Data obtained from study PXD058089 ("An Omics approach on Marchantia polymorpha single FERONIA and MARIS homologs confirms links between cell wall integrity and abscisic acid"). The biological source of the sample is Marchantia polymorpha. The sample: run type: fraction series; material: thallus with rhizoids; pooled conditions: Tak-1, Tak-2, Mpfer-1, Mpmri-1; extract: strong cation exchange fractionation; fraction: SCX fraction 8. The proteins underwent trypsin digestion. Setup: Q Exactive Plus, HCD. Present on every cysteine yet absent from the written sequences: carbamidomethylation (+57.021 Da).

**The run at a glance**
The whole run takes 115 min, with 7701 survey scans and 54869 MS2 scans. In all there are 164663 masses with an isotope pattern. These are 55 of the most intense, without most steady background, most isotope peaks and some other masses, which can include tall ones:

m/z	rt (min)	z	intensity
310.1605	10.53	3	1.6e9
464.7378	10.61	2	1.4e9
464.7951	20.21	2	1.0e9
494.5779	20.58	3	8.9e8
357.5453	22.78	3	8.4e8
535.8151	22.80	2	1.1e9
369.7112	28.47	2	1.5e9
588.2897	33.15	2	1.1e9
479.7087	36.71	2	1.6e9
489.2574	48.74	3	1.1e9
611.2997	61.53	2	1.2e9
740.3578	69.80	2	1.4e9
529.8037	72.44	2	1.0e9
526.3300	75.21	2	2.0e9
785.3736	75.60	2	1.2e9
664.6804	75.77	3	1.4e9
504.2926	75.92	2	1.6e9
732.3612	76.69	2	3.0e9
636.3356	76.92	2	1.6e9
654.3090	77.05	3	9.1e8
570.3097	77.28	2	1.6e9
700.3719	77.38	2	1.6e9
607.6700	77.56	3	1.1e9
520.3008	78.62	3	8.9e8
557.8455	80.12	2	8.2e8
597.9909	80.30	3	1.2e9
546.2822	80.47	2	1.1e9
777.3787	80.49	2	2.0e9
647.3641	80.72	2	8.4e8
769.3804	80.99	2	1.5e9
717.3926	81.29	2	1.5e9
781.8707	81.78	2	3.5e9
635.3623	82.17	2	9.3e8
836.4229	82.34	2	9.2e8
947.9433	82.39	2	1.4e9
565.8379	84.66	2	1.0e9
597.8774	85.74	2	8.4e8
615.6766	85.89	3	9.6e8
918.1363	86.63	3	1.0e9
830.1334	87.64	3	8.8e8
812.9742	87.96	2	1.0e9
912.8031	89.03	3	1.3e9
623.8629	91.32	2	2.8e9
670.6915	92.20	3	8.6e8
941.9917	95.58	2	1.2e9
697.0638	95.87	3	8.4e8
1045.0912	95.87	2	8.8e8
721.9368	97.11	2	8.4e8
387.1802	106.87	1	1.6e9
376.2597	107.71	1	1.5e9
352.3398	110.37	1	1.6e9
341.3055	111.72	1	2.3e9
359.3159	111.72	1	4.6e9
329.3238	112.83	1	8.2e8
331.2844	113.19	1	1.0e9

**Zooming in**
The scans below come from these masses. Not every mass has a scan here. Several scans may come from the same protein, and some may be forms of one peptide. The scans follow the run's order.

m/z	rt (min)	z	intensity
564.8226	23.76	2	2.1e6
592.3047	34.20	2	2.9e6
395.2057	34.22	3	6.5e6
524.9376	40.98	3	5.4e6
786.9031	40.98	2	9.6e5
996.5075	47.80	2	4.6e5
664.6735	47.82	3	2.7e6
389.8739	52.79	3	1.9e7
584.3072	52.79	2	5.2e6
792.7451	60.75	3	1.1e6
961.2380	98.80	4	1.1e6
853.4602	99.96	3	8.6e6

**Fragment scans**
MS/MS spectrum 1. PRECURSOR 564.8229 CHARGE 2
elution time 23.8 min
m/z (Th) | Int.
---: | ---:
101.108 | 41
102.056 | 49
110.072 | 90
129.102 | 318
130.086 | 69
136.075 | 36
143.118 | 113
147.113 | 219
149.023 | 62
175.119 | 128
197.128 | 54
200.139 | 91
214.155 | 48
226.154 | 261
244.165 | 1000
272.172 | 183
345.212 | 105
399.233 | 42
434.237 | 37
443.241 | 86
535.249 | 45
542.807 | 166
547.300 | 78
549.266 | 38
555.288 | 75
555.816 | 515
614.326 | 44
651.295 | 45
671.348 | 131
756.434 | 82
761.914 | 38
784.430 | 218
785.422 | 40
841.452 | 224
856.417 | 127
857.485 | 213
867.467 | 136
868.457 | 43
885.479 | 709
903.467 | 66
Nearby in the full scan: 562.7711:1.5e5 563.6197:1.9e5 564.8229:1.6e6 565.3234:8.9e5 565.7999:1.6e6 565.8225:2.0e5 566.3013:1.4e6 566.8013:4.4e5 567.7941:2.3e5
What each peak is:
- immonium K, 101.11
- immonium E, 102.06
- y1-H2O, 129.10
- y1-NH3, 130.09
- y1, 147.11
- y2-H2O, 226.15
- y2, 244.17
- y3, 345.21
- b3, 399.23
- b8-H2O^2, 434.24
- b8^2, 443.24
- precursor-H2O^2, 555.82
- b5, 614.33
- b6, 671.35
- a7, 756.43
- b7, 784.43
- a8, 857.49
- b8-H2O, 867.47
- b8-NH3, 868.46
- b8, 885.48
Top candidate: RLESQGLTPK
Reliability: 0.99
Other possibilities: none close
Source protein: Uncharacterized protein (AXG93_3040s1020, A0A176W1C8)

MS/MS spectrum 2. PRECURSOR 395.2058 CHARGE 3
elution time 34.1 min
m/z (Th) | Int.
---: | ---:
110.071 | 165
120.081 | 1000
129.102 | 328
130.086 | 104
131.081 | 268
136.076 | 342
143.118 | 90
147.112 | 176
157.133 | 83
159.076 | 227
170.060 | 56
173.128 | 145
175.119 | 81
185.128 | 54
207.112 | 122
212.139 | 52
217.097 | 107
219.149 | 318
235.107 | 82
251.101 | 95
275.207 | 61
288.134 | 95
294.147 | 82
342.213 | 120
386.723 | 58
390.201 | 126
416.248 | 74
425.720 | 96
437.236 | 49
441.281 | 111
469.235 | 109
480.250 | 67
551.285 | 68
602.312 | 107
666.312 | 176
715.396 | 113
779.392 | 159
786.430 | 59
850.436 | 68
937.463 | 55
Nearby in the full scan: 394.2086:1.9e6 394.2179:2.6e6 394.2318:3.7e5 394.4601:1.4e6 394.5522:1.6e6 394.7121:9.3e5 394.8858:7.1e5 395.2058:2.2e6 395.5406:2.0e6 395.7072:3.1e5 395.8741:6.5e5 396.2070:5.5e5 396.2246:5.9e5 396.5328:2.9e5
What each peak is:
- immonium F, 120.08
- y1-H2O, 129.10
- y1-NH3, 130.09
- SA-CO internal, 131.08
- y1, 147.11
- AL-CO internal, 157.13
- SA internal, 159.08
- AL internal, 185.13
- FS-CO internal, 207.11
- FS-H2O internal, 217.10
- a2, 219.15
- FS internal, 235.11
- y2, 275.21
- y6^2, 390.20
- y7^2, 425.72
- y8-CH4SO^2, 437.24
- y8^2, 469.24
- y4, 551.29
- y5-CH4SO, 602.31
- y5, 666.31
- y6-CH4SO, 715.40
- y6, 779.39
- y7-CH4SO, 786.43
- y7, 850.44
- y8, 937.46
Top candidate: VFSALDEM(ox)KK
Reliability: 0.99
Other possibilities: none close
Source protein: Small ribosomal subunit protein bS20c (AXG93_1881s1280, A0A176W485)

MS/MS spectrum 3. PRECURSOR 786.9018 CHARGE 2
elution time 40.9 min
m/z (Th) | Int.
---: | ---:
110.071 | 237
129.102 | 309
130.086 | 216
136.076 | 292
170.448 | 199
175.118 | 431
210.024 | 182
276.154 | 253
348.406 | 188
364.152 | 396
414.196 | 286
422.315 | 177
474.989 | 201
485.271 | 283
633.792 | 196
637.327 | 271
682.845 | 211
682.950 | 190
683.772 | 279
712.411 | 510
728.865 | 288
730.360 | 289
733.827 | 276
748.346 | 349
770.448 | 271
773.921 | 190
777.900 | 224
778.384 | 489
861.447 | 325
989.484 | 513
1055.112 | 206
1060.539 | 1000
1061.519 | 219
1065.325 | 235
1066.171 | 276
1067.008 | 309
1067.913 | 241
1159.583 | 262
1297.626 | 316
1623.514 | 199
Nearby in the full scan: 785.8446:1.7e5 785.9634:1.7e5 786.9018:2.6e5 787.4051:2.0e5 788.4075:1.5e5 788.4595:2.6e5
What each peak is:
- y1-H2O, 129.10
- y1-NH3, 130.09
- y2, 276.15
- b4, 414.20
- y11^2, 637.33
- y13^2, 730.36
- y6, 748.35
- precursor-H2O^2, 777.90
- precursor-NH3^2, 778.38
- y7, 861.45
- y8, 989.48
- y9, 1060.54
- y10, 1159.58
- b12, 1297.63
Top candidate: LGENVAQLSNRDEK
Reliability: 0.99
Other possibilities: none close
Source protein: Uncharacterized protein (AXG93_1913s1170, A0A176WKY0)

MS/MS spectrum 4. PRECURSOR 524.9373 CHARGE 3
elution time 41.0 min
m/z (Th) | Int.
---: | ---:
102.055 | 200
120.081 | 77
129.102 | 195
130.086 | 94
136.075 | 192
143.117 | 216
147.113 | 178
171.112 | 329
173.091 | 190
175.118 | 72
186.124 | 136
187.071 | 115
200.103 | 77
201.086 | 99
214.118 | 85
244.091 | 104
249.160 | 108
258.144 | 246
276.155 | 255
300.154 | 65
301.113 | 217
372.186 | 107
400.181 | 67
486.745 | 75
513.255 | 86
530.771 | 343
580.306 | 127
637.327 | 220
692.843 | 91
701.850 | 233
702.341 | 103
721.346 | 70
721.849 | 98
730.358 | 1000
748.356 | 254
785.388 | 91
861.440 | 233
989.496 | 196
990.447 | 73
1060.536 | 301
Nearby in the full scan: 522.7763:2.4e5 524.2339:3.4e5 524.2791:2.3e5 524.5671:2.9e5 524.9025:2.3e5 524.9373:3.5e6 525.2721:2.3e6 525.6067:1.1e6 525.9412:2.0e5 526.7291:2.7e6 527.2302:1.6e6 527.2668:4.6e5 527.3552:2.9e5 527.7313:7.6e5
Same neutral mass as scan 3, at another charge and at about the same time. The peaks in common include that scan's y2, y6, y7, y8, y9, y11^2 and y13^2.
What each peak is:
- immonium E, 102.06
- y1-H2O, 129.10
- y1-NH3, 130.09
- a2, 143.12
- y1, 147.11
- b2, 171.11
- NV-CO internal, 186.12
- GE internal, 187.07
- AQ internal, 200.10
- NV internal, 214.12
- EN internal, 244.09
- y2-H2O, 258.14
- y2, 276.16
- b3, 300.15
- GEN internal, 301.11
- GENV internal, 400.18
- y8-NH3^2, 486.75
- y9^2, 530.77
- y10^2, 580.31
- y11^2, 637.33
- y12-H2O^2, 692.84
- y12^2, 701.85
- y13-H2O^2, 721.35
- y13-NH3^2, 721.85
- y13^2, 730.36
- y6, 748.36
- y7, 861.44
- y8, 989.50
- y9, 1060.54
Top candidate: LGENVAQLSNRDEK
Reliability: 0.99
Other possibilities: none close
Source protein: Uncharacterized protein (AXG93_1913s1170, A0A176WKY0)

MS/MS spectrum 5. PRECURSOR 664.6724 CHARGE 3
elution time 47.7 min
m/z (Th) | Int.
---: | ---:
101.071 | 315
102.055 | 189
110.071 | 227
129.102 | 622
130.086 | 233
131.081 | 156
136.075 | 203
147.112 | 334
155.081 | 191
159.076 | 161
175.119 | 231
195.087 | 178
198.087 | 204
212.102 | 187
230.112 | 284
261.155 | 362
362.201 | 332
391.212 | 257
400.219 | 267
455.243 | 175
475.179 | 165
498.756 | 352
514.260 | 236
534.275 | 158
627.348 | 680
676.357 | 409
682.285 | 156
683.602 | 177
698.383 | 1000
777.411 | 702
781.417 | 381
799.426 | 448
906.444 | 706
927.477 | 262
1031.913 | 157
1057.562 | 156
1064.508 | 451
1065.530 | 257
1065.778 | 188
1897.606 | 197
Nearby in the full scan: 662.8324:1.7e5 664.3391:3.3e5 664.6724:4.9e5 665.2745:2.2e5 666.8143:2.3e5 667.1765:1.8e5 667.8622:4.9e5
What each peak is:
- immonium Q, 101.07
- immonium E, 102.06
- y1-H2O, 129.10
- y1-NH3, 130.09
- y2^2, 131.08
- y1, 147.11
- SA internal, 159.08
- TQ-H2O internal, 212.10
- TQ internal, 230.11
- y2, 261.16
- y3, 362.20
- b7-H2O^2, 391.21
- b7^2, 400.22
- b8-H2O^2, 455.24
- b9-H2O^2, 498.76
- b4, 514.26
- b10-H2O^2, 534.28
- b5, 627.35
- y6, 676.36
- b6, 698.38
- y7, 777.41
- b7-H2O, 781.42
- b7, 799.43
- y8, 906.44
- b8, 927.48
- y10, 1064.51
Top candidate: IRDELATQSAETSNLTNK as its M+1 isotope
Reliability: 0.99
Other possibilities: none close
Source protein: Uncharacterized protein (AXG93_3040s1020, A0A176W1C8)

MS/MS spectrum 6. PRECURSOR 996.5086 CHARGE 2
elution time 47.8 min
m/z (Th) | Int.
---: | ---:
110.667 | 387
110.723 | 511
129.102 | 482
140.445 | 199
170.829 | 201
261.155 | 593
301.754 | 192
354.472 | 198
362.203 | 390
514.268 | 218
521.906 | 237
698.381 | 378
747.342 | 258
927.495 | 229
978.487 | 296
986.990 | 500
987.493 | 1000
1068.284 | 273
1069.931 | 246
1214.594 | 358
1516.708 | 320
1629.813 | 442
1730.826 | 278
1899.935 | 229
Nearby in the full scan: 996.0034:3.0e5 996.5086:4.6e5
What each peak is:
- y1-H2O, 129.10
- y2, 261.16
- y3, 362.20
- b4, 514.27
- b6, 698.38
- b8, 927.50
- precursor-H2O^2, 986.99
- precursor-NH3^2, 987.49
- b11, 1214.59
- b14, 1516.71
- b15, 1629.81
- b16, 1730.83
Top candidate: IRDELATQSAETSNLTNK as its M+1 isotope
Reliability: 0.90
Other possibilities: none close
Source protein: Uncharacterized protein (AXG93_3040s1020, A0A176W1C8)

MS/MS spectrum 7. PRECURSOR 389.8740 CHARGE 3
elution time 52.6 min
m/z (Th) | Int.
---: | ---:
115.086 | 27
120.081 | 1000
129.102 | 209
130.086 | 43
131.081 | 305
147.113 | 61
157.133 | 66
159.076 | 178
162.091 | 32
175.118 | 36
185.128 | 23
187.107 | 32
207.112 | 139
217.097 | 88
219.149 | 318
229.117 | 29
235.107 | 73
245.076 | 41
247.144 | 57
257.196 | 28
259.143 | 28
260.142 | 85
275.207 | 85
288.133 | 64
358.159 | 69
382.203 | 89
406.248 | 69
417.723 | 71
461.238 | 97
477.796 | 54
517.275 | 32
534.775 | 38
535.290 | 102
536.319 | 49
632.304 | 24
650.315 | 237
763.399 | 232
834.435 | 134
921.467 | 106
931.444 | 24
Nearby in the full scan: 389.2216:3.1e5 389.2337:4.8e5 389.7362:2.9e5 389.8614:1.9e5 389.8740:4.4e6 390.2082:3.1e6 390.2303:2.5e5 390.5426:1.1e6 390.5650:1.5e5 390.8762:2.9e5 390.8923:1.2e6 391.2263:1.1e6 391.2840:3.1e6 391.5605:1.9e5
Against scan 2, this peptide measures about 16.00 Da lighter. Shared peaks include that scan's y1 and y2. Shifted by that mass, divided by the ion's charge: scan 2's y4 to 535.29, y5 to 650.32, y6 to 763.40, y6^2 to 382.20, y7 to 834.44.
What each peak is:
- immonium F, 120.08
- y1-H2O, 129.10
- y1-NH3, 130.09
- SA-CO internal, 131.08
- y1, 147.11
- AL-CO internal, 157.13
- SA internal, 159.08
- AL internal, 185.13
- FS-CO internal, 207.11
- FS-H2O internal, 217.10
- a2, 219.15
- LD internal, 229.12
- FS internal, 235.11
- DE internal, 245.08
- b2, 247.14
- y2-H2O, 257.20
- y4-H2O^2, 259.14
- MK internal, 260.14
- y2, 275.21
- LDE internal, 358.16
- y6^2, 382.20
- y3, 406.25
- y7^2, 417.72
- y8^2, 461.24
- y4-H2O, 517.28
- y9^2, 534.78
- y4, 535.29
- y5-H2O, 632.30
- y5, 650.32
- y6, 763.40
- y7, 834.44
- y8, 921.47
Top candidate: VFSALDEMKK
Reliability: 0.99
Other possibilities: none close
Source protein: Small ribosomal subunit protein bS20c (AXG93_1881s1280, A0A176W485)

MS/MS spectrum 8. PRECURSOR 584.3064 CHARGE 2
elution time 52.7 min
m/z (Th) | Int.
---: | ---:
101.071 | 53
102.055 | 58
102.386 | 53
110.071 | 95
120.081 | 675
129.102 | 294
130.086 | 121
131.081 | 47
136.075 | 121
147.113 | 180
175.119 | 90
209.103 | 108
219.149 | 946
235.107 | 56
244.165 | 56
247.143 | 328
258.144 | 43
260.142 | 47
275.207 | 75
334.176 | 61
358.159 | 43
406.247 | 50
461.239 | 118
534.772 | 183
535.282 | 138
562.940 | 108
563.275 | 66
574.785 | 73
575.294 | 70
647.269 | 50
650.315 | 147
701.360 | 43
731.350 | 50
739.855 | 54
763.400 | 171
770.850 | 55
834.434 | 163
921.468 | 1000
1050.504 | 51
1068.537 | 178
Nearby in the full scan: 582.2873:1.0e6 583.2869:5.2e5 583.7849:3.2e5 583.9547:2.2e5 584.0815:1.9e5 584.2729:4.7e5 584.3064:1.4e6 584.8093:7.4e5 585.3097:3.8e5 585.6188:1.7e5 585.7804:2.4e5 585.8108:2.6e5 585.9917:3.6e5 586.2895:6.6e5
Same neutral mass as scan 7, at another charge and at about the same time. Shared peaks include scan 7's y2, y3, y5, y6, y7, y8, y8^2 and y9^2.
What each peak is:
- immonium E, 102.06
- immonium F, 120.08
- y1-H2O, 129.10
- y1-NH3, 130.09
- y1, 147.11
- a2, 219.15
- FS internal, 235.11
- b2, 247.14
- MK internal, 260.14
- y2, 275.21
- b3, 334.18
- LDE internal, 358.16
- y3, 406.25
- y8^2, 461.24
- y9^2, 534.77
- y5, 650.32
- y6, 763.40
- y7, 834.43
- y8, 921.47
- y9, 1068.54
Top candidate: VFSALDEMKK
Reliability: 0.99
Other possibilities: none close
Source protein: Small ribosomal subunit protein bS20c (AXG93_1881s1280, A0A176W485)

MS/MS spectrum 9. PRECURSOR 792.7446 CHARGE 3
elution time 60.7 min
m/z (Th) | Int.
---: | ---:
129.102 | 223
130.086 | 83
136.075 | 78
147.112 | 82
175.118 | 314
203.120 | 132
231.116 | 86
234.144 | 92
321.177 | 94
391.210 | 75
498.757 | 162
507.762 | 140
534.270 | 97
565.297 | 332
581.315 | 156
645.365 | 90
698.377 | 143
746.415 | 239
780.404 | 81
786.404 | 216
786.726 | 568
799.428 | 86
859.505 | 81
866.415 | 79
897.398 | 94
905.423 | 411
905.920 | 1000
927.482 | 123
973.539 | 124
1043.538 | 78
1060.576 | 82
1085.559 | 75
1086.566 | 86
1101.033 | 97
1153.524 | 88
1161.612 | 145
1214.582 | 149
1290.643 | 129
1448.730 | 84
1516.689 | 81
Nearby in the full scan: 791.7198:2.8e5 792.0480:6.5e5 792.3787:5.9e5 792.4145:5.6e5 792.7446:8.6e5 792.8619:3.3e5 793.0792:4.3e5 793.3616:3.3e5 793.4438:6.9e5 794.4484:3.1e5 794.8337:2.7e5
What each peak is:
- y1, 175.12
- b7-H2O^2, 391.21
- b9-H2O^2, 498.76
- b9^2, 507.76
- b10-H2O^2, 534.27
- y10^2, 581.32
- y5, 645.37
- b6, 698.38
- y6, 746.42
- precursor-H2O^3, 786.40
- precursor-NH3^3, 786.73
- b7, 799.43
- y7, 859.51
- y16-NH3^2, 866.42
- b8, 927.48
- y8, 973.54
- b19^2, 1043.54
- y9, 1060.58
- b10, 1085.56
- b10 13C, 1086.57
- y10, 1161.61
- b11, 1214.58
- y11, 1290.64
- y13, 1448.73
Top candidate: IRDELATQSAETSNLTNKLDR as its M+1 isotope
Reliability: 0.99
Other possibilities: none close
Source protein: Uncharacterized protein (AXG93_3040s1020, A0A176W1C8)

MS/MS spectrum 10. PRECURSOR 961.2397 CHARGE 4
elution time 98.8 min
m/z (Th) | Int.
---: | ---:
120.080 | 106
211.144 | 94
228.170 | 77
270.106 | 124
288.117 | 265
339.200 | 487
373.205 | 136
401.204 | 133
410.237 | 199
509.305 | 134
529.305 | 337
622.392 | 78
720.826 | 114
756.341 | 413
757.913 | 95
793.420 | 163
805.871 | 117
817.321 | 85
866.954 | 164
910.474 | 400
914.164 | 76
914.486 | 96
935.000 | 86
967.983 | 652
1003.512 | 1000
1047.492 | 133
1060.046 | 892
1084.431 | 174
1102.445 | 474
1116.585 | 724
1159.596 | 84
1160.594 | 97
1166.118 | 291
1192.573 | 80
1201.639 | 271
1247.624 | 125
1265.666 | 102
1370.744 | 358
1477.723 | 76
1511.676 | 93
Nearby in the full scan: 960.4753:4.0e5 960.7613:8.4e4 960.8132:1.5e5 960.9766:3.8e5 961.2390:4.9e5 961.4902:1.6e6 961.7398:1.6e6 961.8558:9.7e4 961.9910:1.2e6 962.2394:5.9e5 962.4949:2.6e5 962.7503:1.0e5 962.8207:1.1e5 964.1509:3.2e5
What each peak is:
- immonium F, 120.08
- PL internal, 211.14
- b3-H2O, 270.11
- b3, 288.12
- PLQ internal, 339.20
- a4, 373.21
- b4, 401.20
- PLQA internal, 410.24
- PLQAV internal, 509.31
- y4, 529.31
- PLQAVL internal, 622.39
- y13^2, 793.42
- b8, 817.32
- y14^2, 866.95
- y15^2, 910.47
- y24^3, 914.16
- y16^2, 967.98
- y18^2, 1060.05
- b11-H2O, 1084.43
- b11, 1102.45
- y19^2, 1116.59
- y20^2, 1166.12
- y21^2, 1201.64
- y22^2, 1265.67
- y24^2, 1370.74
- b15, 1511.68
Top candidate: ATDIGDDEADVPLQAVLLADSFAQQFRPITDERPK
Reliability: 0.90
Other possibilities: none close
Source protein: Translation initiation factor eIF2B subunit epsilon (Mp_6g16030, A0AAF6BSK2)

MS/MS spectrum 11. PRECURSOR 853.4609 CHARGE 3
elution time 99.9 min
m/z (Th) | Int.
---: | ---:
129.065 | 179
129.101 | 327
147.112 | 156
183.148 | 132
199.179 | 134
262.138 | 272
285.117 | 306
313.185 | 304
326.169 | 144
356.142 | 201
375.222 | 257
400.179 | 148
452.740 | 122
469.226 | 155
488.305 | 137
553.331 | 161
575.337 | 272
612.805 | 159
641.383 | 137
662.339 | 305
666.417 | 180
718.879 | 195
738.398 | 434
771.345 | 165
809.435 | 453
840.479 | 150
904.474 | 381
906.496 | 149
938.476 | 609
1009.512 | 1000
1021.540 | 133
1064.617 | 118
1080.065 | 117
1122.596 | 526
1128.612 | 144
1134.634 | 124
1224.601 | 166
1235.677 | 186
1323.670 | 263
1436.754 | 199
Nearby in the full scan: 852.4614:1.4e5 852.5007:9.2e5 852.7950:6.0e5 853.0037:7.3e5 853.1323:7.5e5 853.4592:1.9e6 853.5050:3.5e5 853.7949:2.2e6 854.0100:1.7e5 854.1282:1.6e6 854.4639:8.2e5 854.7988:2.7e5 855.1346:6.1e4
What each peak is:
- b2, 129.07
- y1-H2O, 129.10
- y1, 147.11
- y2, 262.14
- b4-H2O, 285.12
- PVE internal, 326.17
- PEE internal, 356.14
- y3, 375.22
- b5, 400.18
- PEEI internal, 469.23
- y4, 488.31
- y5, 575.34
- b12^2, 612.81
- b13^2, 662.34
- b14^2, 718.88
- y6, 738.40
- b8, 771.35
- y7, 809.44
- y8, 938.48
- y9, 1009.51
- y10, 1122.60
- y20^2, 1128.61
- b12, 1224.60
- y11, 1235.68
- b13, 1323.67
- b14, 1436.75
Top candidate: GASSPEEIKPVEVLIAEAYSIIDK
Reliability: 0.99
Other possibilities: none close
Source protein: Small ribosomal subunit protein bS20c (AXG93_1881s1280, A0A176W485)

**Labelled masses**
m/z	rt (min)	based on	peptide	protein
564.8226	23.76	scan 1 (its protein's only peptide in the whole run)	RLESQGLTPK	Uncharacterized protein (A0A176W1C8) (rests on one peptide)
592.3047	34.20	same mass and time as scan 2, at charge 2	VFSALDEM(ox)KK	Small ribosomal subunit protein bS20c (A0A176W485)
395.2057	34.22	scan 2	VFSALDEM(ox)KK	Small ribosomal subunit protein bS20c (A0A176W485)
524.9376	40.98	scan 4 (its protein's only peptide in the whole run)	LGENVAQLSNRDEK	Uncharacterized protein (A0A176WKY0) (rests on one peptide)
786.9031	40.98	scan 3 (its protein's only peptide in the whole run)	LGENVAQLSNRDEK	Uncharacterized protein (A0A176WKY0) (rests on one peptide)
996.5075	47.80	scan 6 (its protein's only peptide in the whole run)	IRDELATQSAETSNLTNK as its M+1 isotope	Uncharacterized protein (A0A176W1C8) (rests on one peptide)
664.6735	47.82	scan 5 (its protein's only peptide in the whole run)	IRDELATQSAETSNLTNK as its M+1 isotope	Uncharacterized protein (A0A176W1C8) (rests on one peptide)
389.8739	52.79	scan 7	VFSALDEMKK	Small ribosomal subunit protein bS20c (A0A176W485)
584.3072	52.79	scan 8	VFSALDEMKK	Small ribosomal subunit protein bS20c (A0A176W485)
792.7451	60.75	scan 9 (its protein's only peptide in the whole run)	IRDELATQSAETSNLTNKLDR as its M+1 isotope	Uncharacterized protein (A0A176W1C8) (rests on one peptide)
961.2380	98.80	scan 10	ATDIGDDEADVPLQAVLLADSFAQQFRPITDERPK	Translation initiation factor eIF2B subunit epsilon (A0AAF6BSK2)
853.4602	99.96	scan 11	GASSPEEIKPVEVLIAEAYSIIDK	Small ribosomal subunit protein bS20c (A0A176W485)

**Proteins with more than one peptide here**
- Scans 1, 5, 6 and 9: 3 peptides of Uncharacterized protein (AXG93_3040s1020, A0A176W1C8). These scans cover residues 123-132 and 258-278 of its 317 residues.
- Scans 2, 7, 8 and 11: 2 peptides of Small ribosomal subunit protein bS20c (AXG93_1881s1280, A0A176W485). These scans cover residues 110-119 and 121-144 of its 183 residues.